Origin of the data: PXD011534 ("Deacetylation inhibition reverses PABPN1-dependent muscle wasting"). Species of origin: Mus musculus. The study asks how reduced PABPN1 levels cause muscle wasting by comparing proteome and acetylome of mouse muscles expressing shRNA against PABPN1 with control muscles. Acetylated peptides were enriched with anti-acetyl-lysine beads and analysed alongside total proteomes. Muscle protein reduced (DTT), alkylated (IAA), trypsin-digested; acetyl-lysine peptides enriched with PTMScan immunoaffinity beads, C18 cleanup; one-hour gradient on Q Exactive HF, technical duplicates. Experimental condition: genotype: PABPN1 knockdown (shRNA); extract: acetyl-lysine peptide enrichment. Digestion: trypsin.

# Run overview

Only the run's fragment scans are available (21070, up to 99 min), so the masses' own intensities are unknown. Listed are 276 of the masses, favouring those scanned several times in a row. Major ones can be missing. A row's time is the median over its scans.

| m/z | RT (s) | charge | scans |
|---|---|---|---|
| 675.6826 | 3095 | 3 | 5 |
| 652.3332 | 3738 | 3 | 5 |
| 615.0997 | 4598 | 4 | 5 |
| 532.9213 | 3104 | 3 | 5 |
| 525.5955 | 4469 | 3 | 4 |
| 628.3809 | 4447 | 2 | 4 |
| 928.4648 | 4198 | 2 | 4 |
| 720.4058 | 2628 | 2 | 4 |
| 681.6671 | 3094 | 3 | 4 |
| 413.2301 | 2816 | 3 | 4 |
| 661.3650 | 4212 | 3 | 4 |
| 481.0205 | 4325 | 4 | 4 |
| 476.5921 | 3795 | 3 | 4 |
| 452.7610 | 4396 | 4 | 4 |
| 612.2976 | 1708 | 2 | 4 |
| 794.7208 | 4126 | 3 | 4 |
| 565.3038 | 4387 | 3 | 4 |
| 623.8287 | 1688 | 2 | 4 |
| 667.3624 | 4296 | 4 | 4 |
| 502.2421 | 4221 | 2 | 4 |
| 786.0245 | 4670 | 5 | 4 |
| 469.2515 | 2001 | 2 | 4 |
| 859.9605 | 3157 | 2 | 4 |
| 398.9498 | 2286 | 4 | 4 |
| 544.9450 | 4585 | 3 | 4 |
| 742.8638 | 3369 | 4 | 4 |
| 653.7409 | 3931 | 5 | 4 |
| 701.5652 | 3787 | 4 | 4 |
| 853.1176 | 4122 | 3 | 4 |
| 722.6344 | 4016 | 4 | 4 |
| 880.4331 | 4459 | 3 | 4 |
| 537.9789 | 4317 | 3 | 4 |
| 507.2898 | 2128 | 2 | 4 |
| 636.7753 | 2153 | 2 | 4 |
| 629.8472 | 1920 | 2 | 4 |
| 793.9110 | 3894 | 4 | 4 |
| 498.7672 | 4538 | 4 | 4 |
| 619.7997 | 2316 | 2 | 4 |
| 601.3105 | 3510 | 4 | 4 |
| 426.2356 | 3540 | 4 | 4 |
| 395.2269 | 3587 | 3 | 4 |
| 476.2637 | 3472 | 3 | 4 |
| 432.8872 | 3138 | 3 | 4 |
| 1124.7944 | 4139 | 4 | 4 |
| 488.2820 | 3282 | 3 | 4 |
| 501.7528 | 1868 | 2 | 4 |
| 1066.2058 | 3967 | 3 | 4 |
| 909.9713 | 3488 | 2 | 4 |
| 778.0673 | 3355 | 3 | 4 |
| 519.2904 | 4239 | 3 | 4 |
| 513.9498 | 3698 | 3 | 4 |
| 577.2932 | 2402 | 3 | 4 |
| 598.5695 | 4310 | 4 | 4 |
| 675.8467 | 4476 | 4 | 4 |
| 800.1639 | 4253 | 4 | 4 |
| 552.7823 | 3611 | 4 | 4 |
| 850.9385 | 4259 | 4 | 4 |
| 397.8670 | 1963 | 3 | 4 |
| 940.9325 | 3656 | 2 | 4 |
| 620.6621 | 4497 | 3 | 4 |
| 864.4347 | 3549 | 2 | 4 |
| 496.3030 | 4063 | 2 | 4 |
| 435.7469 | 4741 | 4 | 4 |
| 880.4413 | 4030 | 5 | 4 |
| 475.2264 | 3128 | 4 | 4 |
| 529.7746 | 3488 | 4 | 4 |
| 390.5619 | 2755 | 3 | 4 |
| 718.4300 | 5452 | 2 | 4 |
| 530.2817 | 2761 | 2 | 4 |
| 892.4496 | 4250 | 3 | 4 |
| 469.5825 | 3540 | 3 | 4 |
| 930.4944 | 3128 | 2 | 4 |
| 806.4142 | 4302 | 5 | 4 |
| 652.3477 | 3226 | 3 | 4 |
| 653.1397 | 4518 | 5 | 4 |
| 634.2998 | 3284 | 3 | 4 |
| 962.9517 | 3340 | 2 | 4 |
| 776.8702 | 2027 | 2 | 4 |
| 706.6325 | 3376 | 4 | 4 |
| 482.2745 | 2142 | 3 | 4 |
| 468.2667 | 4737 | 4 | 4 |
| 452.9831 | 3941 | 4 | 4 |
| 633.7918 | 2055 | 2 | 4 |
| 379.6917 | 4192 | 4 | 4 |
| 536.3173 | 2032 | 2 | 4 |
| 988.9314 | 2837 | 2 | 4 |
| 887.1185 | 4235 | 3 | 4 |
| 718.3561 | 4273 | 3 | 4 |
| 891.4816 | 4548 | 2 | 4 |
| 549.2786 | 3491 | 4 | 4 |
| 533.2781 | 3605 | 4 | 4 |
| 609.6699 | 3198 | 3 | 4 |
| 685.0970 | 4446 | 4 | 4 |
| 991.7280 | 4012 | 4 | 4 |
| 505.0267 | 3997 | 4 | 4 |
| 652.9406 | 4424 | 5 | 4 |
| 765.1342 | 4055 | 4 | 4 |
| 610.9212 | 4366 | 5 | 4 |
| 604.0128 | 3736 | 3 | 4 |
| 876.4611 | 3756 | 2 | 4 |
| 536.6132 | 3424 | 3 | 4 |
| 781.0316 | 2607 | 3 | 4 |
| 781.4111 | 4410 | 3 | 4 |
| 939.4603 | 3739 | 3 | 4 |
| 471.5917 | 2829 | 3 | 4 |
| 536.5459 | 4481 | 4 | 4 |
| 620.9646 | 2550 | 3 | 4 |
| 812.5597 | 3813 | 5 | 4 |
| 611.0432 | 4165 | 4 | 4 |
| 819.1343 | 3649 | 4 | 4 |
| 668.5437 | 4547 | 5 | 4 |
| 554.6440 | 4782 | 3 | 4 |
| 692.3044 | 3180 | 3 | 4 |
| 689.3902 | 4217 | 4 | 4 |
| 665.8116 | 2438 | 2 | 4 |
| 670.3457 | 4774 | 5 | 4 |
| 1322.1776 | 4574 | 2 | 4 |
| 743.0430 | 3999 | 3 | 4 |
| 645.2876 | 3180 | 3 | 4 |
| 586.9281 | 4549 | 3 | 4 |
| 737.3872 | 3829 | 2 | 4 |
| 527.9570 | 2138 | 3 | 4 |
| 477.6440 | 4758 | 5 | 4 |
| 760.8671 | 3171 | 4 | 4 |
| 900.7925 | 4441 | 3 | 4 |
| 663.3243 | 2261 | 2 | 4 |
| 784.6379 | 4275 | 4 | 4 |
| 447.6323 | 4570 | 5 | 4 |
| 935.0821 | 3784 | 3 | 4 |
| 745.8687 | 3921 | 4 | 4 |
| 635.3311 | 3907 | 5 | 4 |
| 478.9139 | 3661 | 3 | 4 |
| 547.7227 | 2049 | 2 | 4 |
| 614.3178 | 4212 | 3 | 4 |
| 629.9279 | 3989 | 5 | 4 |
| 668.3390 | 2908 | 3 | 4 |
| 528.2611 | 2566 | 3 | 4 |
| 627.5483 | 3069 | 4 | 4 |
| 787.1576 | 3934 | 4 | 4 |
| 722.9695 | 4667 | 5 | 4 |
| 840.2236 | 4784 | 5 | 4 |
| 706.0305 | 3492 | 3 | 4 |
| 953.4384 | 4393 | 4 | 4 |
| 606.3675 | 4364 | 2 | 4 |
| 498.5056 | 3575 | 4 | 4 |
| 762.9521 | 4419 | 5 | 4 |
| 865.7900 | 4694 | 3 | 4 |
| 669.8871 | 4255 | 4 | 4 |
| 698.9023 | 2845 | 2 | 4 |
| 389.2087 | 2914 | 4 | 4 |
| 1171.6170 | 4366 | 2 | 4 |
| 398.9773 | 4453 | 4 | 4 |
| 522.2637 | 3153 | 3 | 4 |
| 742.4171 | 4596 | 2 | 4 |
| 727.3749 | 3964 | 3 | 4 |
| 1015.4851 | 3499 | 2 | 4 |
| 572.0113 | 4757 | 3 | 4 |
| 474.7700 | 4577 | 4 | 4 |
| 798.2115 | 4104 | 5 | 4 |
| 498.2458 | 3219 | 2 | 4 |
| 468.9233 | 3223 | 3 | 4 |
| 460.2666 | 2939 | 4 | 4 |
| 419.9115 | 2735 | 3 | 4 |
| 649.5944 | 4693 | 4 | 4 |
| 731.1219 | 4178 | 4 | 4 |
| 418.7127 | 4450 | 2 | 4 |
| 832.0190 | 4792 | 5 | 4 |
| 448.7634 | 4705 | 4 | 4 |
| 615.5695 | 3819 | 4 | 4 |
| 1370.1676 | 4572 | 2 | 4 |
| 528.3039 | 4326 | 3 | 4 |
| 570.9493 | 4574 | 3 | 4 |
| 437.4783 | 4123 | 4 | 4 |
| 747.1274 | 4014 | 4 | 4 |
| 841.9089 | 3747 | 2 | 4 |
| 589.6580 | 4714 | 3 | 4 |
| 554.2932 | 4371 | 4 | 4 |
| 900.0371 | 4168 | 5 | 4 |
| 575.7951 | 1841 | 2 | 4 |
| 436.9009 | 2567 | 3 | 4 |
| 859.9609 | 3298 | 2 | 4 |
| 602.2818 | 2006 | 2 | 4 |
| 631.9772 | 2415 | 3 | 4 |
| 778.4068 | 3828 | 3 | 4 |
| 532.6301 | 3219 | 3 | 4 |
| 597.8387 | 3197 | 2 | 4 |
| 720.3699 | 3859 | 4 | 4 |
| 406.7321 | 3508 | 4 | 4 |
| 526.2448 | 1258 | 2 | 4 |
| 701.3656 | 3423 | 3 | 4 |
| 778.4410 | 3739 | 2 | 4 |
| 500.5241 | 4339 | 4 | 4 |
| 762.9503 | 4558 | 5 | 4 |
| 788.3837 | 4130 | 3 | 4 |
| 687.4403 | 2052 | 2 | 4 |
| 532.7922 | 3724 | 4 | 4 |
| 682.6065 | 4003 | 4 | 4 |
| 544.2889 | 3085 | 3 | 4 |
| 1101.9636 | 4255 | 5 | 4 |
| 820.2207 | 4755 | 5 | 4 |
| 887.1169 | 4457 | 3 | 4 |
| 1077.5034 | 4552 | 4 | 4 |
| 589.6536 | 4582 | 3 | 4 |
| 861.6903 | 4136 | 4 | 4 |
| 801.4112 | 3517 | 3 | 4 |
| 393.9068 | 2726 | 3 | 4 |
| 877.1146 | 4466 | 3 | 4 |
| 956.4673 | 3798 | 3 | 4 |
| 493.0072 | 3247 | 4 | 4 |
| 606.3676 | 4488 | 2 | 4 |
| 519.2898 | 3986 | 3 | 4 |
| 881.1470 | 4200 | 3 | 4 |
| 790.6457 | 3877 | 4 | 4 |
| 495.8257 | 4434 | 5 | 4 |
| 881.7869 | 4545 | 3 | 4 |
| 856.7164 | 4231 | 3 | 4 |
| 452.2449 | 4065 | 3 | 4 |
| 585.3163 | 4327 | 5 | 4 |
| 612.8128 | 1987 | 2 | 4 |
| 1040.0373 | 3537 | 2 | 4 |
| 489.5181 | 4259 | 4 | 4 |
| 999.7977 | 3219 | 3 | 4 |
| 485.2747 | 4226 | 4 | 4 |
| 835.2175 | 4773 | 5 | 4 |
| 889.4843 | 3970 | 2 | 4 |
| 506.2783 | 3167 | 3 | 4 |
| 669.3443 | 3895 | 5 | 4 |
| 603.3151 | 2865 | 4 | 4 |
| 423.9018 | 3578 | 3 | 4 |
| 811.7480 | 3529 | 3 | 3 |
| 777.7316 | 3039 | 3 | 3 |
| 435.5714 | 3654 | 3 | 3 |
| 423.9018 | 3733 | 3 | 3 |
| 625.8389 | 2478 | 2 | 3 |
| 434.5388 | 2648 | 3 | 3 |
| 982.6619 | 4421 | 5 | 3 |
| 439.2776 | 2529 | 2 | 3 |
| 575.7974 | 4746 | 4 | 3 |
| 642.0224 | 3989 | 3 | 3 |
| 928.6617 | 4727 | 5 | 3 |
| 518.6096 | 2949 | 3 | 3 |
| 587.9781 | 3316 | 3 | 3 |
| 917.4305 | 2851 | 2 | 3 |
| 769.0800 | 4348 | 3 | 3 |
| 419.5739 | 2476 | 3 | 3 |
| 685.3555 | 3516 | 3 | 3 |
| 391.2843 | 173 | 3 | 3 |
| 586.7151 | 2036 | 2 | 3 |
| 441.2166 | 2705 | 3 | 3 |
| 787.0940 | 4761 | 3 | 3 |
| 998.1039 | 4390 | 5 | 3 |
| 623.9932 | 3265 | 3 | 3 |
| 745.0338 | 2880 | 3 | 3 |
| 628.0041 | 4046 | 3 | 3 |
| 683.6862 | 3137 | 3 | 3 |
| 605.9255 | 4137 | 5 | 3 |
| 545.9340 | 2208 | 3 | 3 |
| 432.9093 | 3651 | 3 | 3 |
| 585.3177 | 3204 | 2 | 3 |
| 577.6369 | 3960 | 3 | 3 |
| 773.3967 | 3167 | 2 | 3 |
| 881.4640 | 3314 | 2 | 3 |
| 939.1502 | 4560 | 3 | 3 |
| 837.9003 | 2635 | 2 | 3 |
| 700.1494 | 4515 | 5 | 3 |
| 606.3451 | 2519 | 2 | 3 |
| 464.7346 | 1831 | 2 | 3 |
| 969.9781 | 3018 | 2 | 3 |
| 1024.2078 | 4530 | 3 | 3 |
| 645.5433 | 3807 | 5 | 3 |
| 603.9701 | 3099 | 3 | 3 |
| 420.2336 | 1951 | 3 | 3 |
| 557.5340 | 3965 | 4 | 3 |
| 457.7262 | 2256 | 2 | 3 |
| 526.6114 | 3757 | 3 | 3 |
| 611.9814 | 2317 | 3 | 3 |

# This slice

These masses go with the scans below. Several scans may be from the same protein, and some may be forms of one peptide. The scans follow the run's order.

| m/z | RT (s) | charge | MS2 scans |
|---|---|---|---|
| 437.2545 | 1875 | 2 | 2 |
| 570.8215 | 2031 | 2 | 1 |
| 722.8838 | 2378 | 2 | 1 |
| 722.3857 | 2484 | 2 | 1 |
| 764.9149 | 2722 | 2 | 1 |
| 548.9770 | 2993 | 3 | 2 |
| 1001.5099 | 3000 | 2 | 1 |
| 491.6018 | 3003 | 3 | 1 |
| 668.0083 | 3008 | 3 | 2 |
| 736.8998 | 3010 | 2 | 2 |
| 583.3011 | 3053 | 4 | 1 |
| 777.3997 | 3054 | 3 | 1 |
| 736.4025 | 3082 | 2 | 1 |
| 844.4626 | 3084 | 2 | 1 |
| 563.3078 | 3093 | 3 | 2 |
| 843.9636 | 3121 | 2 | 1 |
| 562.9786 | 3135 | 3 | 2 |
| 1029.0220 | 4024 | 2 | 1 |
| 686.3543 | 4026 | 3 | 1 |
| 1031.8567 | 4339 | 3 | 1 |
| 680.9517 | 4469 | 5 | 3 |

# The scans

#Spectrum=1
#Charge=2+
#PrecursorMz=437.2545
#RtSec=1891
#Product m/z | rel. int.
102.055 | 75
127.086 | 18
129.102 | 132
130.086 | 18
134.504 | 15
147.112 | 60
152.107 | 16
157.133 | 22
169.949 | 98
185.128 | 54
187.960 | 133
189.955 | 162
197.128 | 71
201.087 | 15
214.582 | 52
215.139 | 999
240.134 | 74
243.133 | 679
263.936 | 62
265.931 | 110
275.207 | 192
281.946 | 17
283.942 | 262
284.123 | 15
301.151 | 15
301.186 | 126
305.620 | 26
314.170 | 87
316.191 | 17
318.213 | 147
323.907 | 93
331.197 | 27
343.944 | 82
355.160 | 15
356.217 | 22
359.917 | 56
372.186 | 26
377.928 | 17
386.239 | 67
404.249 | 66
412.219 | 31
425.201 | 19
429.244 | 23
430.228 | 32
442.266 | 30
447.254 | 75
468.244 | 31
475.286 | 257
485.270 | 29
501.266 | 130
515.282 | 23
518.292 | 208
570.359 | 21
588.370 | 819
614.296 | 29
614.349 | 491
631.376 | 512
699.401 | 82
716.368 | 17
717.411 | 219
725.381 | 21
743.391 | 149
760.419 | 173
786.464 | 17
Ions assigned: a2 at 215.14 | b2 at 243.13 | y5 at 631.38 | y5-NH3 at 614.35 | y4 at 518.29 | y6 at 760.42 | y6-NH3 at 743.39 | y2 at 318.21 | y1-H2O at 129.10 | y4-NH3 at 501.27 | y2-NH3 at 301.19 | internal ELA at 314.17 | y3 at 447.25 | imm E at 102.06 | y1 at 147.11 | internal LA at 185.13 | y3-NH3 at 430.23 | internal LAEK(+43.01) at 485.27 | internal AEK(+43.01) at 372.19 | y3-H2O at 429.24 | internal LA-CO at 157.13 | b3 at 356.22 | y1-NH3 at 130.09 | y5++ at 316.19 | internal EK(+43.01) at 301.15 | internal AE at 201.09
Top hit: LELAEK(+43.01)K (prob. 0.55); alternatively LEIAEK(+43.01)K (prob. 0.35)
The I/L forms fit the peaks equally well.

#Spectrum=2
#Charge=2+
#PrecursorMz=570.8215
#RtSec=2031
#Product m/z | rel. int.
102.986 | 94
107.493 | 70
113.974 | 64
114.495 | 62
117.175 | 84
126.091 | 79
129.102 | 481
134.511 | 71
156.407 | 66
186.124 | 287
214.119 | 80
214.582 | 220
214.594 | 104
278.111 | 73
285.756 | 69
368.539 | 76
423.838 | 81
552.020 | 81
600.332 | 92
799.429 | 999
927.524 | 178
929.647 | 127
Ions assigned: y6 at 799.43 | a2 at 186.12 | y7 at 927.52 | b2 at 214.12 | imm K(ac)-NH3 at 126.09
Top hit: NVKPEDIK(+42.01)R (prob. 0.90)

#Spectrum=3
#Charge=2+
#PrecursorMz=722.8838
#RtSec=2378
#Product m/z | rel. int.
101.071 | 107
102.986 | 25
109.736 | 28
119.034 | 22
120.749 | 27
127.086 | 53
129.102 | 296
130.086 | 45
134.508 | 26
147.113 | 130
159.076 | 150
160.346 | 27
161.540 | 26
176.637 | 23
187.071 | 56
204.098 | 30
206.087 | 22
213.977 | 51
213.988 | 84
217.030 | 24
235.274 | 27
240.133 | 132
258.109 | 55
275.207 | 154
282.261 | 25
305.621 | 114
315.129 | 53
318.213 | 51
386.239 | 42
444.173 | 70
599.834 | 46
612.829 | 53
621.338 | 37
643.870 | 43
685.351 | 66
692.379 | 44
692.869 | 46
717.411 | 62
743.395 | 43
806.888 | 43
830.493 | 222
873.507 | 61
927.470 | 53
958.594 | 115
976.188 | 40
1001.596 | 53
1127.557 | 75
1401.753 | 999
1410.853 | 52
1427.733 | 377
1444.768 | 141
Ions assigned: y1-H2O at 129.10 | a2 at 159.08 | prec at 1444.77 | y1 at 147.11 | imm Q at 101.07 | b10 at 1127.56 | b4 at 444.17 | b6 at 685.35 | y7 at 873.51 | b2 at 187.07 | b3 at 315.13 | b8 at 927.47 | y8 at 1001.60 | y2 at 318.21 | y1-NH3 at 130.09 | y6-NH3 at 743.40 | y10-NH3++ at 621.34
Top hit: DAQEKLELAEK(+43.01)K (prob. 0.65); alternatively DAQEK(+43.01)LELAEKK (prob. 0.25)
The site of the modification is ambiguous.

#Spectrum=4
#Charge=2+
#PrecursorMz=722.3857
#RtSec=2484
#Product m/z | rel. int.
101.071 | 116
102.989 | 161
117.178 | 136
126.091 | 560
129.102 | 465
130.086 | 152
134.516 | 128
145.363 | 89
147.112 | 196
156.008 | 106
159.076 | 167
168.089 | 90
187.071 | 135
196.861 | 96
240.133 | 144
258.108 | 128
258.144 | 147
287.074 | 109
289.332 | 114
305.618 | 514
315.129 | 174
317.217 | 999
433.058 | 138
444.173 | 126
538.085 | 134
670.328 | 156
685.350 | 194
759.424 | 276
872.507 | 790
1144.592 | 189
Ions assigned: y2 at 317.22 | y7 at 872.51 | imm K(ac)-NH3 at 126.09 | y1-H2O at 129.10 | y6 at 759.42 | y1 at 147.11 | b6 at 685.35 | b3 at 315.13 | a2 at 159.08 | y1-NH3 at 130.09 | internal EK at 258.14 | internal EK-H2O at 240.13 | b2 at 187.07 | internal QE at 258.11 | b4 at 444.17 | imm Q at 101.07
Top hit: DAQEKLELAEK(+42.01)K (prob. 0.98)

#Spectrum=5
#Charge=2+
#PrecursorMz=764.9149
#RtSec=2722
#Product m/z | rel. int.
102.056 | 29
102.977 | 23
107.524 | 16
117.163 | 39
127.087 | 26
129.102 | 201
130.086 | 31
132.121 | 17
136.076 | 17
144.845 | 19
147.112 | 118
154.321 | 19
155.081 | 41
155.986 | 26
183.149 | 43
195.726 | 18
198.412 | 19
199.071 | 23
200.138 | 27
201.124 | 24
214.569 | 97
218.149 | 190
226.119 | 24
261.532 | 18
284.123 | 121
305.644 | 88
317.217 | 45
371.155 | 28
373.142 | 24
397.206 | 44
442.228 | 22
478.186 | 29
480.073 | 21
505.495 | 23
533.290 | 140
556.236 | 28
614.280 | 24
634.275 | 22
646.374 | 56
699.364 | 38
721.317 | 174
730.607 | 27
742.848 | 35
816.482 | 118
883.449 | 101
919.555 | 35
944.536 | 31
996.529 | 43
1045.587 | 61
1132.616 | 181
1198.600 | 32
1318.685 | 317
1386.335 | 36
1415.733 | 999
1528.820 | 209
Ions assigned: y13 at 1415.73 | y12 at 1318.69 | prec at 1528.82 | y1-H2O at 129.10 | y2 at 218.15 | y10 at 1132.62 | y5 at 533.29 | internal PGE at 284.12 | y7 at 816.48 | y1 at 147.11 | b8 at 883.45 | y9 at 1045.59 | y6 at 646.37 | y3 at 317.22 | b4 at 397.21 | b9 at 996.53 | a2 at 183.15 | internal PG at 155.08 | y13-H2O++ at 699.36 | y1-NH3 at 130.09 | y8 at 944.54 | imm E at 102.06 | internal PGES at 371.16 | y2-H2O at 200.14 | internal PG-CO at 127.09 | y2-NH3 at 201.12 | b8++ at 442.23
Top hit: IPGESTQK(+42.01)LSEVAK (prob. 0.99)

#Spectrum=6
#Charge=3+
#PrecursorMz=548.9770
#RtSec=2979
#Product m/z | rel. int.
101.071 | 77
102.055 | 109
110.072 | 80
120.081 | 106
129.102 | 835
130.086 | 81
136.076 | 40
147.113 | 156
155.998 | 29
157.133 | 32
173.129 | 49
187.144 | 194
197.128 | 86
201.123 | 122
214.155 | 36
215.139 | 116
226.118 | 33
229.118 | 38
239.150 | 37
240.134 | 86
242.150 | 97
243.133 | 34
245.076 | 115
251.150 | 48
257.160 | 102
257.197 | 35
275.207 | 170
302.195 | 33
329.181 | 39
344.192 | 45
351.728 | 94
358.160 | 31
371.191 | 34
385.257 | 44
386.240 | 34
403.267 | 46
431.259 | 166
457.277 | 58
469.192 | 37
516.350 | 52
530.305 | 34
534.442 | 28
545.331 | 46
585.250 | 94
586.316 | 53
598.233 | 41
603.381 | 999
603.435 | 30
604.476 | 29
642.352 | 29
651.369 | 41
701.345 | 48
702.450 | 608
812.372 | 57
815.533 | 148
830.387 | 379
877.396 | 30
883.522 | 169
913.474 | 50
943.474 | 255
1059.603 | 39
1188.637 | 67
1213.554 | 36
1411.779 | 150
Ions assigned: y5 at 603.38 | y1-H2O at 129.10 | y6 at 702.45 | b7 at 830.39 | b8 at 943.47 | y2 at 275.21 | y1 at 147.11 | y12-H2O at 1411.78 | y7 at 815.53 | internal SL at 201.12 | internal LE-CO at 215.14 | internal ED at 245.08 | imm E at 102.06 | internal KQ at 257.16 | internal QL at 242.15 | y6++ at 351.73 | y1-NH3 at 130.09 | imm Q at 101.07 | y10 at 1188.64 | b4 at 457.28 | b7-H2O at 812.37 | b5 at 586.32 | y4 at 516.35 | internal SL-CO at 173.13 | b6 at 701.35 | y3 at 403.27 | b3 at 344.19 | y3-H2O at 385.26 | y11++ at 651.37 | internal SLQ at 329.18 | y9 at 1059.60 | internal QL-CO at 214.16 | y2-H2O at 257.20 | internal LE at 243.13 | internal QLE at 371.19 | y9++ at 530.31 | y3-NH3 at 386.24 | y5++ at 302.20 | internal LED at 358.16
Top hit: SKQLEDELVSLQKK (prob. 0.99)

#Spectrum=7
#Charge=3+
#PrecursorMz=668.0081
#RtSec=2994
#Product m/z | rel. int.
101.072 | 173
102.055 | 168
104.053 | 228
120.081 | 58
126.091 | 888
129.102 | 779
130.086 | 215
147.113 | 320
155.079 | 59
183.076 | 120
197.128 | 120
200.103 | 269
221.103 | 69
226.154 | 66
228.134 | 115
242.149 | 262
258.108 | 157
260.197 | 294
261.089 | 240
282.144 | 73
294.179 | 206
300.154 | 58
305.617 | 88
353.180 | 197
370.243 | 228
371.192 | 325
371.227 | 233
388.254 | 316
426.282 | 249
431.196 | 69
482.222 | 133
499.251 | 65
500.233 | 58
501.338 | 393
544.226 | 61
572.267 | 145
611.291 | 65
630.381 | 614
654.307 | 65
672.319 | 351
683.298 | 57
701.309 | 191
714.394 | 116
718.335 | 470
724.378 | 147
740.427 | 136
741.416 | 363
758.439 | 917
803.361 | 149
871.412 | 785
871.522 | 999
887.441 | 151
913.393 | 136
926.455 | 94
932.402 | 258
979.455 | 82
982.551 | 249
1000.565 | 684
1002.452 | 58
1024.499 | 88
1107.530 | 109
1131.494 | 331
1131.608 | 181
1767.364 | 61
Ions assigned: y7 at 871.52 | y6 at 758.44 | imm K(ac)-NH3 at 126.09 | b7 at 871.41 | y1-H2O at 129.10 | y8 at 1000.57 | y5 at 630.38 | y4 at 501.34 | y6-NH3 at 741.42 | b9 at 1131.49 | internal EIQ at 371.19 | y1 at 147.11 | y3 at 388.25 | y2 at 260.20 | b2 at 200.10 | internal IQ at 242.15 | y8-H2O at 982.55 | internal ME at 261.09 | y3-NH3 at 371.23 | y3-H2O at 370.24 | imm M at 104.05 | y1-NH3 at 130.09 | internal EIQ-H2O at 353.18 | b6 at 701.31 | y9 at 1131.61 | imm Q at 101.07 | imm E at 102.06 | internal QE at 258.11 | b5 at 572.27 | y6-H2O at 740.43 | b2-NH3 at 183.08 | internal EK(+42.01)-H2O at 282.14 | internal EK(+42.01)M at 431.20 | internal QEIQ at 499.25 | internal DEEK(+42.01) at 544.23 | b8 at 1002.45 | internal EK(+42.01) at 300.15 | internal EIQE at 500.23 | b6-H2O at 683.30
Top hit: AQKDEEK(+42.01)MEIQEIQLK (prob. 0.99)

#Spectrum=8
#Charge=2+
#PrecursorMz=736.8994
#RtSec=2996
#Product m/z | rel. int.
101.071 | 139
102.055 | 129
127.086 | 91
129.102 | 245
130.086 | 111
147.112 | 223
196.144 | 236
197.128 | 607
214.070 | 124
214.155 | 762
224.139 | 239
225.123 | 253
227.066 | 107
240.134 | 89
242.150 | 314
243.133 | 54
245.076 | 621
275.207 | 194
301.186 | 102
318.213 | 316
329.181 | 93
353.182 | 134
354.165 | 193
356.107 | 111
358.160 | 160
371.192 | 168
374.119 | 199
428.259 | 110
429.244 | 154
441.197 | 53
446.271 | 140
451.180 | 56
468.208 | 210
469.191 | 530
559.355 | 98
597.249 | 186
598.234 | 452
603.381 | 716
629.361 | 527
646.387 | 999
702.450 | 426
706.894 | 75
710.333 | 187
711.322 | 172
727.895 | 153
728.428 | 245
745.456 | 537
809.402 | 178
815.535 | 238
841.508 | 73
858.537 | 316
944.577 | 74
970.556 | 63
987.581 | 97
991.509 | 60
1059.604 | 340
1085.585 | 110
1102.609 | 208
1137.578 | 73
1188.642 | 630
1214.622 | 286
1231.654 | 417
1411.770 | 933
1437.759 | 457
Ions assigned: y5 at 646.39 | a2 at 214.16 | internal ED at 245.08 | y6 at 745.46 | b4-NH3 at 469.19 | y5-NH3 at 629.36 | b5-NH3 at 598.23 | y10 at 1231.65 | y2 at 318.21 | y7 at 858.54 | b2 at 242.15 | y10-NH3 at 1214.62 | b2-NH3 at 225.12 | y1-H2O at 129.10 | y6-NH3 at 728.43 | b2-H2O at 224.14 | y1 at 147.11 | b4-H2O at 468.21 | y9 at 1102.61 | internal EDE at 374.12 | b3-NH3 at 354.17 | b6-H2O at 710.33 | b5-H2O at 597.25 | b7-H2O at 809.40 | b6-NH3 at 711.32 | b3 at 371.19 | internal LED at 358.16 | y3-NH3 at 429.24 | prec-H2O++ at 727.90 | y3 at 446.27 | a1 at 101.07 | b3-H2O at 353.18 | imm E at 102.06 | internal EDE-H2O at 356.11 | y1-NH3 at 130.09 | y9-NH3 at 1085.59 | y3-H2O at 428.26 | internal ED-H2O at 227.07 | y2-NH3 at 301.19 | y4 at 559.36 | y8 at 987.58 | internal SLQ at 329.18 | b10-H2O at 1137.58 | y7-NH3 at 841.51 | y8-NH3 at 970.56 | internal LE at 243.13
Top hit: QLEDELVSLQK(+43.01)K (prob. 0.90)

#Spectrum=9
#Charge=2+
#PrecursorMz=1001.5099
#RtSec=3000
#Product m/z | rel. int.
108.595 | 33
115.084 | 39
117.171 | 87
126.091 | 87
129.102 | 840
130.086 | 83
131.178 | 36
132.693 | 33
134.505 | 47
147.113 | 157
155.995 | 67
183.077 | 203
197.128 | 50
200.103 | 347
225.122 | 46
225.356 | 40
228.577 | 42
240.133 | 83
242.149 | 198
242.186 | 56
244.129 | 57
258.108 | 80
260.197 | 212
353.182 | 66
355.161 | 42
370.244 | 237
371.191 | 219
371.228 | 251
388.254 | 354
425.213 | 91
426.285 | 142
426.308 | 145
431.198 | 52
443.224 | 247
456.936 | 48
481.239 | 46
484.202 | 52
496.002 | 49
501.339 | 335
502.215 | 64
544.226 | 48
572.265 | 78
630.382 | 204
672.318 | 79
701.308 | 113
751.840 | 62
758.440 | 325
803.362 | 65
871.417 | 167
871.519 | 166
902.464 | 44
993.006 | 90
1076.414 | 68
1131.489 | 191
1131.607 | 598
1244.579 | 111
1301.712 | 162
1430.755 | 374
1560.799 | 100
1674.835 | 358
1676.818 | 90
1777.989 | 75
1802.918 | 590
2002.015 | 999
Same neutral mass as scan 7, in a different charge state and at about the same time. The peaks in common include scan 7's y1, y2, y3, y4, y5, y6, y7 and y9.
Ions assigned: prec at 2002.02 | y1-H2O at 129.10 | y9 at 1131.61 | y14 at 1802.92 | y11 at 1430.76 | y13 at 1674.84 | y3 at 388.25 | b2 at 200.10 | y4 at 501.34 | y6 at 758.44 | y3-NH3 at 371.23 | b4 at 443.22 | y3-H2O at 370.24 | internal EIQ at 371.19 | y2 at 260.20 | y5 at 630.38 | b2-NH3 at 183.08 | internal IQ at 242.15 | b9 at 1131.49 | b7 at 871.42 | y7 at 871.52 | y10 at 1301.71 | y1 at 147.11 | b6 at 701.31 | b10 at 1244.58 | b4-H2O at 425.21 | prec-NH3++ at 993.01 | imm K(ac)-NH3 at 126.09 | y1-NH3 at 130.09 | internal QE at 258.11 | b5 at 572.27 | internal EIQ-H2O at 353.18 | internal KDEE at 502.22 | internal KD at 244.13 | y2-H2O at 242.19 | internal EK(+42.01)M at 431.20 | internal DEEK(+42.01) at 544.23
Top hit: AQKDEEK(+42.01)MEIQEIQLK (prob. 0.99)

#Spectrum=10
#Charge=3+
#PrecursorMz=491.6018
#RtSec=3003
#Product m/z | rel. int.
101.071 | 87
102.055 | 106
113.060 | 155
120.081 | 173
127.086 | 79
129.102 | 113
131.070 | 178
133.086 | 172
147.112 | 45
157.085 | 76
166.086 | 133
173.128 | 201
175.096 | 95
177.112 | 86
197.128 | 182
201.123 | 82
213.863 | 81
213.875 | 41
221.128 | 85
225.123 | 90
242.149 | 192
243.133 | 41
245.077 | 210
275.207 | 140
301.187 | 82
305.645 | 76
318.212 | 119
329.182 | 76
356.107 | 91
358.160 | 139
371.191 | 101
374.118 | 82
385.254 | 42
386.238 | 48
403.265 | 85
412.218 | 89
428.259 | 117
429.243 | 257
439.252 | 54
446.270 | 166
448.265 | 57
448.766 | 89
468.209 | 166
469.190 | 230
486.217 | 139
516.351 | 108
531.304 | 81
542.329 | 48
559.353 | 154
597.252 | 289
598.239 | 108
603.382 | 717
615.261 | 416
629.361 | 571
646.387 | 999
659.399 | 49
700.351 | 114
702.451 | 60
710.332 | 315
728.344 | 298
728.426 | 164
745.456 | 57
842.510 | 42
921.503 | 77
Same neutral mass as scan 8, in a different charge state and at about the same time. Shared peaks include scan 8's b2, b3, y1, y2, y3, y4, y5 and y6.
Ions assigned: y5 at 646.39 | y5-NH3 at 629.36 | b5 at 615.26 | b6-H2O at 710.33 | b6 at 728.34 | b5-H2O at 597.25 | y3-NH3 at 429.24 | b4-NH3 at 469.19 | internal ED at 245.08 | internal SL-CO at 173.13 | b2 at 242.15 | y3 at 446.27 | b4-H2O at 468.21 | y6-NH3 at 728.43 | y4 at 559.35 | b4 at 486.22 | internal LED at 358.16 | y2 at 318.21 | y3-H2O at 428.26 | a6 at 700.35 | y1-H2O at 129.10 | b5-NH3 at 598.24 | imm E at 102.06 | b3 at 371.19 | internal EDE-H2O at 356.11 | b2-NH3 at 225.12 | a1 at 101.07 | y2-NH3 at 301.19 | internal EDE at 374.12 | internal SL at 201.12 | internal SLQ at 329.18 | y6 at 745.46 | y4-NH3 at 542.33 | y1 at 147.11 | internal LE at 243.13
Top hit: QLEDELVSLQK(+43.01)K (prob. 0.90)

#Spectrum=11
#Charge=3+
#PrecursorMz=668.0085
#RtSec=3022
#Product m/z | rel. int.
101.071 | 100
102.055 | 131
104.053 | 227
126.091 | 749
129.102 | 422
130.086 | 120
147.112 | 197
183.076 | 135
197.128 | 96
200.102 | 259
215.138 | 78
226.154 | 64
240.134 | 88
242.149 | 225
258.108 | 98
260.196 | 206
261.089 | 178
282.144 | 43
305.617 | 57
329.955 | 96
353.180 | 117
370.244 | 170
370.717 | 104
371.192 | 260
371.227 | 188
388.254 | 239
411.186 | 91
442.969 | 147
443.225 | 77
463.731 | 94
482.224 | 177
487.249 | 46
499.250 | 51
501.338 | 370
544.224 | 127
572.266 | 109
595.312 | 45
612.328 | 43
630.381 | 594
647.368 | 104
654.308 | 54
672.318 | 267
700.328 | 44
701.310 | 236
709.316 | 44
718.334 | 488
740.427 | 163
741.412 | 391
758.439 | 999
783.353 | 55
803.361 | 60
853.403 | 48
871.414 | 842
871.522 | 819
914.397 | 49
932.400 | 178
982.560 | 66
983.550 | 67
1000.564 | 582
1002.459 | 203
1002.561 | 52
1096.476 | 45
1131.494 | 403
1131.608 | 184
Same precursor as scan 7 and at about the same time. Shared peaks include that scan's y2, y3, y4, y5, y6, y7, y8 and y9.
Ions assigned: y6 at 758.44 | b7 at 871.41 | y7 at 871.52 | imm K(ac)-NH3 at 126.09 | y5 at 630.38 | y8 at 1000.56 | y1-H2O at 129.10 | b9 at 1131.49 | y6-NH3 at 741.41 | y4 at 501.34 | internal EIQ at 371.19 | b2 at 200.10 | y3 at 388.25 | b6 at 701.31 | imm M at 104.05 | internal IQ at 242.15 | y2 at 260.20 | b8 at 1002.46 | y1 at 147.11 | y3-NH3 at 371.23 | y9 at 1131.61 | internal ME at 261.09 | y3-H2O at 370.24 | y6-H2O at 740.43 | b2-NH3 at 183.08 | imm E at 102.06 | internal DEEK(+42.01) at 544.22 | y1-NH3 at 130.09 | internal EIQ-H2O at 353.18 | b5 at 572.27 | y6-H2O++ at 370.72 | imm Q at 101.07 | internal QE at 258.11 | b4 at 443.23 | y8-H2O at 982.56 | internal QEIQ at 499.25 | b7-H2O at 853.40
Top hit: AQKDEEK(+42.01)MEIQEIQLK (prob. 0.99)

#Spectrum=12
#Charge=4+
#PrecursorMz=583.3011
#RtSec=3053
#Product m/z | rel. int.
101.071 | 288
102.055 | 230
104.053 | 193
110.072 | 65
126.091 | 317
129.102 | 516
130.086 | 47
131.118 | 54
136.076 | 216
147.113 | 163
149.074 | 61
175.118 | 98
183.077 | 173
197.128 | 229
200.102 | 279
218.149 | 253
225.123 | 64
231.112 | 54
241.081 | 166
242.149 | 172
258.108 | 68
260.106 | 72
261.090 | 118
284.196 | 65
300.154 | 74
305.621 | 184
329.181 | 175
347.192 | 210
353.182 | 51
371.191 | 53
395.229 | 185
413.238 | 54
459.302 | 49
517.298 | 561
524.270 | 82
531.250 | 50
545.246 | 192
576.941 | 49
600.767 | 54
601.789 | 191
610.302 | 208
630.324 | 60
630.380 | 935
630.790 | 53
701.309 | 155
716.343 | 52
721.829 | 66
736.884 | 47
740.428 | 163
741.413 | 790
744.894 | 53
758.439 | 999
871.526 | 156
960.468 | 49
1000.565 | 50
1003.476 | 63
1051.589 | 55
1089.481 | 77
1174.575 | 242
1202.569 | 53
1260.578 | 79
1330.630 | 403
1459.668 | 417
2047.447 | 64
Relative to scan 9, the neutral mass is about 328.17 Da heavier. Recurring here: scan 9's b2, b6 and y1. Shifted by that mass: that scan's b9 to 1459.67 (b12 here).
Ions assigned: y6 at 758.44 | y5 at 630.38 | y6-NH3 at 741.41 | y4 at 517.30 | y1-H2O at 129.10 | b12 at 1459.67 | b11 at 1330.63 | imm K(ac)-NH3 at 126.09 | imm Q at 101.07 | b2 at 200.10 | y2 at 218.15 | a10 at 1174.58 | imm E at 102.06 | y3 at 347.19 | imm M at 104.05 | b9++ at 545.25 | b10++ at 601.79 | internal LK(+42.01)E-H2O at 395.23 | y3-H2O at 329.18 | b2-NH3 at 183.08 | internal IQ at 242.15 | y6-H2O at 740.43 | y1 at 147.11 | y7 at 871.53 | b6 at 701.31 | internal ME at 261.09 | b9 at 1089.48 | internal K(+42.01)E at 300.15 | internal QE at 258.11 | b12-NH3++ at 721.83 | internal LK(+42.01) at 284.20 | internal LK(+42.01)E at 413.24 | b10 at 1202.57 | internal EIQ at 371.19 | internal EIQ-H2O at 353.18 | y8 at 1000.57 | y1-NH3 at 130.09
Top hit: AQKDEEKMEIQEIQLK(+42.01)EAK (prob. 0.99)

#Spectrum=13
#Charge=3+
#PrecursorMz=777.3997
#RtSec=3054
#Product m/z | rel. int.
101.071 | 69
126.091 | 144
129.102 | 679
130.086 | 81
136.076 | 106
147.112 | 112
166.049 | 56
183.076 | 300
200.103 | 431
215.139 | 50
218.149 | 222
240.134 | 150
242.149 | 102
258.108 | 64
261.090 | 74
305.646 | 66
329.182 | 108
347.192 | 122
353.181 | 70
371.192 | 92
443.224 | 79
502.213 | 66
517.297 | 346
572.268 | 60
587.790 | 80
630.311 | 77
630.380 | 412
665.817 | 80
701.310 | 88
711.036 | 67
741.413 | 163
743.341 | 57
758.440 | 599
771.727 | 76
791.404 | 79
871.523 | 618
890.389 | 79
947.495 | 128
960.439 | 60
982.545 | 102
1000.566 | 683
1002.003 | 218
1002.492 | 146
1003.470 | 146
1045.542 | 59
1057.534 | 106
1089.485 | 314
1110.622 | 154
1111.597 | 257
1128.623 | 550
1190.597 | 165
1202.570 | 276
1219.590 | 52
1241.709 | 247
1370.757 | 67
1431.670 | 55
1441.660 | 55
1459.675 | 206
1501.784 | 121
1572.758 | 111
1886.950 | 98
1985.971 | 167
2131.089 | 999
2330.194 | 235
Same neutral mass as scan 12, at another charge and at about the same time. The peaks in common include scan 12's y1, y2, y3, y4, y5, y6, y7 and y8.
Ions assigned: y17 at 2131.09 | y8 at 1000.57 | y1-H2O at 129.10 | y7 at 871.52 | y6 at 758.44 | y9 at 1128.62 | b2 at 200.10 | y5 at 630.38 | y4 at 517.30 | b9 at 1089.49 | b2-NH3 at 183.08 | b10 at 1202.57 | y9-NH3 at 1111.60 | y10 at 1241.71 | prec at 2330.19 | y2 at 218.15 | y16++ at 1002.00 | b12 at 1459.68 | y16-NH3 at 1985.97 | y6-NH3 at 741.41 | y9-H2O at 1110.62 | imm K(ac)-NH3 at 126.09 | y3 at 347.19 | y12 at 1501.78 | y1 at 147.11 | b13 at 1572.76 | y3-H2O at 329.18 | y17-NH3++ at 1057.53 | internal IQ at 242.15 | internal EIQ at 371.19 | b6 at 701.31 | y1-NH3 at 130.09 | b11++ at 665.82 | b4 at 443.22 | prec-NH3+++ at 771.73 | internal ME at 261.09 | internal EIQ-H2O at 353.18 | imm Q at 101.07 | y17+++ at 711.04 | y11 at 1370.76 | internal KDEE at 502.21 | internal QE at 258.11 | b8 at 960.44 | b5 at 572.27 | b12-H2O at 1441.66 | a12 at 1431.67
Top hit: AQKDEEKMEIQEIQLK(+42.01)EAK (prob. 0.99)

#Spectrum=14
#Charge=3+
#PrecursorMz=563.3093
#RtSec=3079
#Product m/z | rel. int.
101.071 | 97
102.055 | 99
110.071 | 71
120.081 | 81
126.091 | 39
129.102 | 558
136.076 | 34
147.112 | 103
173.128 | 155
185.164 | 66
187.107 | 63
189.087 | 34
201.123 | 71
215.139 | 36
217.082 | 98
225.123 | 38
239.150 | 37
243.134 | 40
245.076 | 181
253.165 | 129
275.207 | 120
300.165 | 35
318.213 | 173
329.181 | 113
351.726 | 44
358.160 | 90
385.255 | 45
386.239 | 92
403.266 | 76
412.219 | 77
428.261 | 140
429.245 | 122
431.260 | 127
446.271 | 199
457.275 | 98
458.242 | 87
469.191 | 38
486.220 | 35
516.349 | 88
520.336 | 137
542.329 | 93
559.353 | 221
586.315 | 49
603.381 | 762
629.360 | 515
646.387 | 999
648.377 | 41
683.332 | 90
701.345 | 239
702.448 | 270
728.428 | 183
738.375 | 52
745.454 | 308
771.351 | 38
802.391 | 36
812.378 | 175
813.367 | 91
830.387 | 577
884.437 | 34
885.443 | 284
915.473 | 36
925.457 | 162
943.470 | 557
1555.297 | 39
Relative to scan 6, this peptide measures about 43.00 Da heavier. Shared peaks include scan 6's b4, b5, b6, b7, b8 and y1. Shifted by that mass: that scan's y2 to 318.21, y3 to 446.27, y4 to 559.35, y5 to 646.39, y6 to 745.45.
Ions assigned: y5 at 646.39 | b7 at 830.39 | y1-H2O at 129.10 | b8 at 943.47 | y5-NH3 at 629.36 | y6 at 745.45 | b6 at 701.35 | y4 at 559.35 | y3 at 446.27 | y6-NH3 at 728.43 | internal ED at 245.08 | b7-H2O at 812.38 | y2 at 318.21 | b8-H2O at 925.46 | internal SL-CO at 173.13 | y3-H2O at 428.26 | y3-NH3 at 429.25 | internal SLQ at 329.18 | y1 at 147.11 | imm E at 102.06 | internal ED-CO at 217.08 | b4 at 457.28 | imm Q at 101.07 | y4-NH3 at 542.33 | b7-NH3 at 813.37 | internal LED at 358.16 | b6-H2O at 683.33 | internal SL at 201.12 | internal VS at 187.11 | b5 at 586.32 | internal LE at 243.13 | internal LE-H2O at 225.12 | a7 at 802.39 | a8 at 915.47 | internal LE-CO at 215.14 | internal QK(+43.01) at 300.17 | internal QLED at 486.22
Top hit: SKQLEDELVSLQK(+43.01)K (prob. 0.90)

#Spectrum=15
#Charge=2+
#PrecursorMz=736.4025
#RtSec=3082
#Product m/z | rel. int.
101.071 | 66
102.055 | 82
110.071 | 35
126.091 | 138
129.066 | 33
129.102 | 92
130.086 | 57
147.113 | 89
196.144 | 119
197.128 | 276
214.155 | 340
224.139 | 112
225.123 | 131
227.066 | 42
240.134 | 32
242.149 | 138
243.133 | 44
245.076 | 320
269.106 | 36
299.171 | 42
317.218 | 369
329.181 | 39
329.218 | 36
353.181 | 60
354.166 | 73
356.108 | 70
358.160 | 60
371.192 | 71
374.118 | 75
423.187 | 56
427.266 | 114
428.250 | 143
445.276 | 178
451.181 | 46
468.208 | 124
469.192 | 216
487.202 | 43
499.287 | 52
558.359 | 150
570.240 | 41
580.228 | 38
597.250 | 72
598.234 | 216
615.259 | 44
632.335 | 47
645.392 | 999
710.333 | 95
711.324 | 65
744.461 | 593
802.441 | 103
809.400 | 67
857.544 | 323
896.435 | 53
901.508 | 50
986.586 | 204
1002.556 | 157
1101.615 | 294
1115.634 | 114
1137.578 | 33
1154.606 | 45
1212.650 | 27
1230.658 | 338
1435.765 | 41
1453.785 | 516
Compared with scan 10, this peptide measures about 0.99 Da lighter. Recurring here: that scan's b2, b3, b5 and y1. Shifted by that mass: that scan's y2 to 317.22, y3 to 445.28, y4 to 558.36, y5 to 645.39, y6 to 744.46.
Ions assigned: y5 at 645.39 | y6 at 744.46 | y2 at 317.22 | a2 at 214.16 | y10 at 1230.66 | y7 at 857.54 | internal ED at 245.08 | y9 at 1101.62 | b5-NH3 at 598.23 | b4-NH3 at 469.19 | y8 at 986.59 | y3 at 445.28 | y4 at 558.36 | y3-NH3 at 428.25 | imm K(ac)-NH3 at 126.09 | b2 at 242.15 | b2-NH3 at 225.12 | b4-H2O at 468.21 | y3-H2O at 427.27 | b2-H2O at 224.14 | b6-H2O at 710.33 | y1-H2O at 129.10 | y1 at 147.11 | imm E at 102.06 | internal EDE at 374.12 | b3-NH3 at 354.17 | b5-H2O at 597.25 | b3 at 371.19 | internal EDE-H2O at 356.11 | b7-H2O at 809.40 | a1 at 101.07 | b6-NH3 at 711.32 | b3-H2O at 353.18 | internal LED at 358.16 | y1-NH3 at 130.09 | b8-H2O at 896.44 | internal SLQK(+42.01) at 499.29 | internal LE at 243.13 | b5 at 615.26 | internal LEDE at 487.20 | internal ED-H2O at 227.07 | internal QK(+42.01) at 299.17 | internal SLQ at 329.18 | b10-H2O at 1137.58 | y10-H2O at 1212.65
Top hit: QLEDELVSLQK(+42.01)K (prob. 0.99)

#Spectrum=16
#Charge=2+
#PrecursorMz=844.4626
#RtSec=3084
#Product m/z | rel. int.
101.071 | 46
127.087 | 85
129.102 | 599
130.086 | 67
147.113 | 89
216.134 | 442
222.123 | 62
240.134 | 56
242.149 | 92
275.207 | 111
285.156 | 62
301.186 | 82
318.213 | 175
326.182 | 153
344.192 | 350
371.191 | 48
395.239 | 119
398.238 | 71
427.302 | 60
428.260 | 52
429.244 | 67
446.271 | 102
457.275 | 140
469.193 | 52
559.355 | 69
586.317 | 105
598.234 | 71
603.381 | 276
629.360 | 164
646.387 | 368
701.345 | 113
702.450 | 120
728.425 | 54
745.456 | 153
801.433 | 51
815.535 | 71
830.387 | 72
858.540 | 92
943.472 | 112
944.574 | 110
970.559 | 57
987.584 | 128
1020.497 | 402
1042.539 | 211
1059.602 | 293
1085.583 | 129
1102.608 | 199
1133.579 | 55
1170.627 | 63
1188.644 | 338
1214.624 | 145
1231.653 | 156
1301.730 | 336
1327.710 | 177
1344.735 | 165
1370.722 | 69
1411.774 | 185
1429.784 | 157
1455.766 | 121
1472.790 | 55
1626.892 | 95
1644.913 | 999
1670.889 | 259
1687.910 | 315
Same neutral mass as scan 14, in a different charge state and at about the same time. Recurring here: that scan's b7, b8, y1, y2, y3, y4, y5 and y6.
Ions assigned: y1-H2O at 129.10 | b2 at 216.13 | y5 at 646.39 | b3 at 344.19 | prec at 1687.91 | b9 at 1042.54 | y9 at 1102.61 | y11-NH3 at 1327.71 | y2 at 318.21 | y11 at 1344.74 | y5-NH3 at 629.36 | y10 at 1231.65 | y6 at 745.46 | b3-H2O at 326.18 | y10-NH3 at 1214.62 | b4 at 457.28 | y9-NH3 at 1085.58 | y8 at 987.58 | y12-NH3 at 1455.77 | b6 at 701.35 | b8 at 943.47 | b5 at 586.32 | y3 at 446.27 | internal QL at 242.15 | y7 at 858.54 | y1 at 147.11 | y2-NH3 at 301.19 | b7 at 830.39 | b12 at 1370.72 | y4 at 559.36 | y1-NH3 at 130.09 | y3-NH3 at 429.24 | y8-NH3 at 970.56 | y12 at 1472.79 | y6-NH3 at 728.43 | y3-H2O at 428.26 | internal QLE at 371.19 | imm Q at 101.07
Top hit: SKQLEDELVSLQK(+43.01)K (prob. 0.90)

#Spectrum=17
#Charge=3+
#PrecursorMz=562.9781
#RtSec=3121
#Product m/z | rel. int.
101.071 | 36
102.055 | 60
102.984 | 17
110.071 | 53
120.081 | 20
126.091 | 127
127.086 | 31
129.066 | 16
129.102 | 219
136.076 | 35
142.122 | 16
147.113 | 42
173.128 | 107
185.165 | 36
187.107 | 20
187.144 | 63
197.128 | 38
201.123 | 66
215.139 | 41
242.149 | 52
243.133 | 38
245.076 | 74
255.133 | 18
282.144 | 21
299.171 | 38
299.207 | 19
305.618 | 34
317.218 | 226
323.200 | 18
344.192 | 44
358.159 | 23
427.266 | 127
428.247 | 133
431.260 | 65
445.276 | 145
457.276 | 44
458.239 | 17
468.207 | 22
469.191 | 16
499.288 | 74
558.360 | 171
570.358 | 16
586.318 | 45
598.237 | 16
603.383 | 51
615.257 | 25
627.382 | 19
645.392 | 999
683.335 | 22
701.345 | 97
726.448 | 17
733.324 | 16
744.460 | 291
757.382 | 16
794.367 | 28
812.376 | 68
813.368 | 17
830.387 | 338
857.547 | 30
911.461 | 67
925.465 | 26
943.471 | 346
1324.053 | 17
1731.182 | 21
Relative to scan 6, the neutral mass is about 42.00 Da heavier. Shared peaks include scan 6's b3, b4, b5, b6, b7, b8 and y1. Moved by the same mass, divided by the ion's charge: scan 6's y2 to 317.22, y3 to 445.28, y4 to 558.36, y5 to 645.39, y5++ to 323.20.
Ions assigned: y5 at 645.39 | b8 at 943.47 | b7 at 830.39 | y6 at 744.46 | y2 at 317.22 | y1-H2O at 129.10 | y4 at 558.36 | y3 at 445.28 | y3-NH3 at 428.25 | y3-H2O at 427.27 | imm K(ac)-NH3 at 126.09 | internal SL-CO at 173.13 | b6 at 701.35 | internal ED at 245.08 | internal KQLE at 499.29 | b7-H2O at 812.38 | internal SL at 201.12 | imm E at 102.06 | internal QL at 242.15 | b5 at 586.32 | b4 at 457.28 | b3 at 344.19 | y1 at 147.11 | internal LE-CO at 215.14 | internal QK(+42.01) at 299.17 | internal LE at 243.13 | imm Q at 101.07 | y7 at 857.55 | b8-H2O at 925.47 | internal LED at 358.16 | b6-H2O at 683.34 | internal VS at 187.11 | y2-H2O at 299.21 | y5-H2O at 627.38 | y5++ at 323.20 | y6-H2O at 726.45 | b7-NH3 at 813.37
Top hit: SKQLEDELVSLQK(+42.01)K (prob. 0.99)

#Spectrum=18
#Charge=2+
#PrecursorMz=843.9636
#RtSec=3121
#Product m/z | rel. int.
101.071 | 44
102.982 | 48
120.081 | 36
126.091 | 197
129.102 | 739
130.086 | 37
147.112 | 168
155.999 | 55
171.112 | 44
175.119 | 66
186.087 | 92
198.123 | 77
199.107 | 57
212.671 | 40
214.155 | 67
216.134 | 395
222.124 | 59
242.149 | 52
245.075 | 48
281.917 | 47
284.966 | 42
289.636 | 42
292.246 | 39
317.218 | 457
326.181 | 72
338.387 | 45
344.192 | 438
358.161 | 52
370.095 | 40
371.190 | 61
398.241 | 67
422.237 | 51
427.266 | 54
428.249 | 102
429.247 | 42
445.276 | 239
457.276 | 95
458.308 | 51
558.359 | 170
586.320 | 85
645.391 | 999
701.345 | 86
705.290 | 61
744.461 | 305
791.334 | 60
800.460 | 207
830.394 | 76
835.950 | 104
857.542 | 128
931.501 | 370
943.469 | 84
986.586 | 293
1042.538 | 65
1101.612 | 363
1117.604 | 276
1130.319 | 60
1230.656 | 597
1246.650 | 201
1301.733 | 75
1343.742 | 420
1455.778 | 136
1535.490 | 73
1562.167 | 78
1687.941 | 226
Same neutral mass as scan 17, at another charge and at about the same time. Shared peaks include scan 17's b8, y1, y2, y3, y4, y5, y6 and y7.
Ions assigned: y5 at 645.39 | y1-H2O at 129.10 | y10 at 1230.66 | y2 at 317.22 | b3 at 344.19 | y11 at 1343.74 | b2 at 216.13 | y9 at 1101.61 | y6 at 744.46 | y8 at 986.59 | y3 at 445.28 | imm K(ac)-NH3 at 126.09 | y4 at 558.36 | y1 at 147.11 | y7 at 857.54 | y3-NH3 at 428.25 | b4 at 457.28 | b6 at 701.35 | b5 at 586.32 | b8 at 943.47 | b2-H2O at 198.12 | b7 at 830.39 | b3-H2O at 326.18 | internal QL-CO at 214.16 | b9 at 1042.54 | internal QLE at 371.19 | b2-NH3 at 199.11 | y3-H2O at 427.27 | internal LED at 358.16 | internal QL at 242.15 | internal ED at 245.08 | imm Q at 101.07 | y1-NH3 at 130.09
Top hit: SKQLEDELVSLQK(+42.01)K (prob. 0.99)

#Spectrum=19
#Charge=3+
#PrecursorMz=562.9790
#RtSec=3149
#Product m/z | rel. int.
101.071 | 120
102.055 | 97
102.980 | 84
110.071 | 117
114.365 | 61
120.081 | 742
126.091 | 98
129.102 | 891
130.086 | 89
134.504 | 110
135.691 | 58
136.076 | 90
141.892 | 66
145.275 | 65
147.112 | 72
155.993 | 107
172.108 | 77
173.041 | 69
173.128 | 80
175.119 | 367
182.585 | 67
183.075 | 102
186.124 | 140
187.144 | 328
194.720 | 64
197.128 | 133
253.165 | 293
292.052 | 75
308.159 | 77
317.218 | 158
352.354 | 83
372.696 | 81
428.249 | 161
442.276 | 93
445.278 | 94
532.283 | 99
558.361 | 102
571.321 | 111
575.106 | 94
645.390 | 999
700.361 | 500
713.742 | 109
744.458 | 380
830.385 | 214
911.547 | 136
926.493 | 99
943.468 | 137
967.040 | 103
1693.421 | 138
The same neutral mass as scan 18, in a different charge state and at about the same time. Shared peaks include that scan's b7, b8, y1, y2, y3, y4, y5 and y6.
Ions assigned: y5 at 645.39 | y1-H2O at 129.10 | y6 at 744.46 | b7 at 830.39 | y3-NH3 at 428.25 | y2 at 317.22 | b8 at 943.47 | imm Q at 101.07 | y4 at 558.36 | imm K(ac)-NH3 at 126.09 | imm E at 102.06 | y3 at 445.28 | y1-NH3 at 130.09 | y1 at 147.11
Top hit: SKQLEDELVSLQK(+42.01)K (prob. 0.99)

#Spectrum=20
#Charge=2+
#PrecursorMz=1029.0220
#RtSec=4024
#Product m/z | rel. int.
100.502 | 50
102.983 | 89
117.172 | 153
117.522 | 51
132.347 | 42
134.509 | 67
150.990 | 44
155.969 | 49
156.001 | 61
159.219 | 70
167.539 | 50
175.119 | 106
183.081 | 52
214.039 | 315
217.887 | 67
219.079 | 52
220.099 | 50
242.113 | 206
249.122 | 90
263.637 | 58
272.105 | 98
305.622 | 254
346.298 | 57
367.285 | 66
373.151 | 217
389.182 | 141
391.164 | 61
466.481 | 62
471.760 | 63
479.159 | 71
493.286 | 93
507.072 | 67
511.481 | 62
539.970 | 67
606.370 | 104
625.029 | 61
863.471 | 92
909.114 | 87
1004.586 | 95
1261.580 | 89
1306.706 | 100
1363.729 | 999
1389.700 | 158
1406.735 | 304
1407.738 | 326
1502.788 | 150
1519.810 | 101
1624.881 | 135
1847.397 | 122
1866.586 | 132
Ions assigned: y12 isotope at 1407.74 | y12 at 1406.74 | b4-H2O at 373.15 | y12-NH3 at 1389.70 | y13-NH3 at 1502.79 | y1 at 175.12 | y4 at 606.37 | y13 at 1519.81 | b3-H2O at 272.11 | y3 at 493.29 | y6 at 863.47 | b4 at 391.16 | b2 at 219.08
Top hit: M(+15.99)AATFIGNSTAIQELFK(+43.01)R (prob. 0.40); alternatively anything else (prob. 0.60)

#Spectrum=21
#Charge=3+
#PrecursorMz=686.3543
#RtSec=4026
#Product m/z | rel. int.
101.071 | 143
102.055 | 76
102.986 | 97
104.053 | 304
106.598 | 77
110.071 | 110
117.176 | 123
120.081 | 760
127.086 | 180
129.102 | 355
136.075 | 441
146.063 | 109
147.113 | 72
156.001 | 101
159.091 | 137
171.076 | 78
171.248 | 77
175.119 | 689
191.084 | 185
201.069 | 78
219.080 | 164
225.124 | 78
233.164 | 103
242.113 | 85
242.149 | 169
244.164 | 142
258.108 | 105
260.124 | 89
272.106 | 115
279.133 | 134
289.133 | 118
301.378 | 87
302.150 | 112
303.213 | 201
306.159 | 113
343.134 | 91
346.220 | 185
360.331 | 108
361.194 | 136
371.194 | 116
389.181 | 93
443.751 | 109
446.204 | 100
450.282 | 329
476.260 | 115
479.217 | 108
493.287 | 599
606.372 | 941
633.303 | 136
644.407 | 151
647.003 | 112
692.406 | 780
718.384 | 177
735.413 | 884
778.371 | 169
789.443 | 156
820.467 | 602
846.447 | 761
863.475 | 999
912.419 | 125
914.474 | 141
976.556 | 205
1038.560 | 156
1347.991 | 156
Ions assigned: y6 at 863.48 | y4 at 606.37 | y5 at 735.41 | y6-NH3 at 846.45 | imm F at 120.08 | y1 at 175.12 | y3 at 493.29 | imm M at 104.05 | y7 at 976.56 | y2 at 346.22 | a2 at 191.08 | y5-NH3 at 718.38 | internal IQ at 242.15 | b2 at 219.08 | imm Q at 101.07 | b6-H2O at 633.30 | internal IQE at 371.19 | b3-H2O at 272.11 | y3-NH3 at 476.26 | internal QE at 258.11 | internal STA at 260.12 | internal STA-H2O at 242.11 | b2-H2O at 201.07 | imm E at 102.06
Top hit: M(+15.99)AATFIGNSTAIQELFK(+43.01)R (prob. 0.40); alternatively anything else (prob. 0.60)

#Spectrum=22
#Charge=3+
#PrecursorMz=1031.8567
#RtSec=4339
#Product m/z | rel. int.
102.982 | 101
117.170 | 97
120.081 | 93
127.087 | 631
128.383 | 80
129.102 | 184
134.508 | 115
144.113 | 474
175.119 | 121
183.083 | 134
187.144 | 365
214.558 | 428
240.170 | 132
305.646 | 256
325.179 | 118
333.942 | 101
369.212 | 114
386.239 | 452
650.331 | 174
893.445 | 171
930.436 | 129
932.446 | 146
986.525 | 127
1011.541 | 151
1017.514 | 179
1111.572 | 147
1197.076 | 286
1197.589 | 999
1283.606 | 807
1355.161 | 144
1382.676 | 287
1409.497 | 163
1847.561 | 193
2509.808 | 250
Ions assigned: y12 at 1283.61 | a2 at 187.14 | y13 at 1382.68 | y5 at 650.33 | y8 at 893.45 | y25++ at 1355.16 | y1 at 175.12
Top hit: TLK(+42.01)LTTPTYGDLN(+0.98)HLVSATMSGVTTC(+57.02)LR (prob. 0.80); alternatively TLK(+42.01)LTTPTYGDLNHLVSATMSGVTTC(+57.02)LR selected as M+1 (prob. 0.10)
A deamidated peptide is hard to tell from a heavier isotope of the unmodified one.

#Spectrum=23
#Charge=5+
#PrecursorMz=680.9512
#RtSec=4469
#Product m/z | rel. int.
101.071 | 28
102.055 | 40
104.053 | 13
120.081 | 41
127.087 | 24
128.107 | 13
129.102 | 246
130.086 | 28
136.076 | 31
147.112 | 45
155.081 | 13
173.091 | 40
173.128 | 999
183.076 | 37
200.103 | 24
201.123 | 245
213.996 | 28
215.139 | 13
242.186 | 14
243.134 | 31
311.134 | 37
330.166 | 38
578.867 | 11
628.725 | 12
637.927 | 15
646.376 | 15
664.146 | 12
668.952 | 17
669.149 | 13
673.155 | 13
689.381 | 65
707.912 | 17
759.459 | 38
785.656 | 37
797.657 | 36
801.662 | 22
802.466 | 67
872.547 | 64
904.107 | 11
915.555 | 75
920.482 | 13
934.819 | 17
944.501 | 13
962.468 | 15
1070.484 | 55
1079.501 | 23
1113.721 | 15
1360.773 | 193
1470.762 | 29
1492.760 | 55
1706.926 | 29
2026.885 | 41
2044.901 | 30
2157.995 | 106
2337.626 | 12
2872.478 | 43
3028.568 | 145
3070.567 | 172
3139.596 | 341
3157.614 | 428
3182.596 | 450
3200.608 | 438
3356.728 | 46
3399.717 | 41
Ions assigned: no assignments
Top hit: unidentified

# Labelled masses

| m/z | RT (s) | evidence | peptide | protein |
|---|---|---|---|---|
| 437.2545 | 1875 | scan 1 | LELAEK(+43.01)K (I or L uncertain) | Tpm1 (or a close relative) |
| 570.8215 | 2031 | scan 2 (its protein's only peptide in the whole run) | NVKPEDIK(+42.01)R | Pmpca (rests on one peptide) |
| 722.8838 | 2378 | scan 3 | DAQEKLELAEK(+43.01)K (site uncertain) | Tpm1 (or a close relative) |
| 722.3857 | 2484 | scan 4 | DAQEKLELAEK(+42.01)K | Tpm1 (or a close relative) |
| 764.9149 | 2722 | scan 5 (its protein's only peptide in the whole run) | IPGESTQK(+42.01)LSEVAK | Nit2 (rests on one peptide) |
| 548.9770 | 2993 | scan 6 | SKQLEDELVSLQKK | Tpm1 |
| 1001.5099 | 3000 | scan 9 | AQKDEEK(+42.01)MEIQEIQLK | Tpm1 |
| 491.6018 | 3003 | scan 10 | QLEDELVSLQK(+43.01)K | Tpm1 |
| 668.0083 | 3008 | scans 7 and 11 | AQKDEEK(+42.01)MEIQEIQLK | Tpm1 |
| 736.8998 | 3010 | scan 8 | QLEDELVSLQK(+43.01)K | Tpm1 |
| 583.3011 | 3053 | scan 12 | AQKDEEKMEIQEIQLK(+42.01)EAK | Tpm1 |
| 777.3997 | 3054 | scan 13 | AQKDEEKMEIQEIQLK(+42.01)EAK | Tpm1 |
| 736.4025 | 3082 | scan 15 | QLEDELVSLQK(+42.01)K | Tpm1 |
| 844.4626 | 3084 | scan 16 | SKQLEDELVSLQK(+43.01)K | Tpm1 |
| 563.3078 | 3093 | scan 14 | SKQLEDELVSLQK(+43.01)K | Tpm1 |
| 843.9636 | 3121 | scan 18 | SKQLEDELVSLQK(+42.01)K | Tpm1 |
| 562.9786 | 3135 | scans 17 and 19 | SKQLEDELVSLQK(+42.01)K | Tpm1 |
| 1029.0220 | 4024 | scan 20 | M(+15.99)AATFIGNSTAIQELFK(+43.01)R (only a guess) | Tubb4a, if the peptide is right |
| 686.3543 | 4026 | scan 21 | M(+15.99)AATFIGNSTAIQELFK(+43.01)R (only a guess) | Tubb4a, if the peptide is right |
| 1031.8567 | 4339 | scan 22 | TLK(+42.01)LTTPTYGDLN(+0.98)HLVSATMSGVTTC(+57.02)LR (uncertain) | Tubb4a (or a close relative) |
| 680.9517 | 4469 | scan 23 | unlabelled | - |

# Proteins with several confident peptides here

- Scans 1, 3, 4, 6, 7, 8, 9, 10, 11, 12, 13, 14, 15, 16, 17, 18 and 19: 6 peptides of Tropomyosin alpha-1 chain (Tpm1, P58771). These scans cover residues 36-49, 66-77 and 134-152 of its 284 residues. 2 of the peptides could also come from a close relative.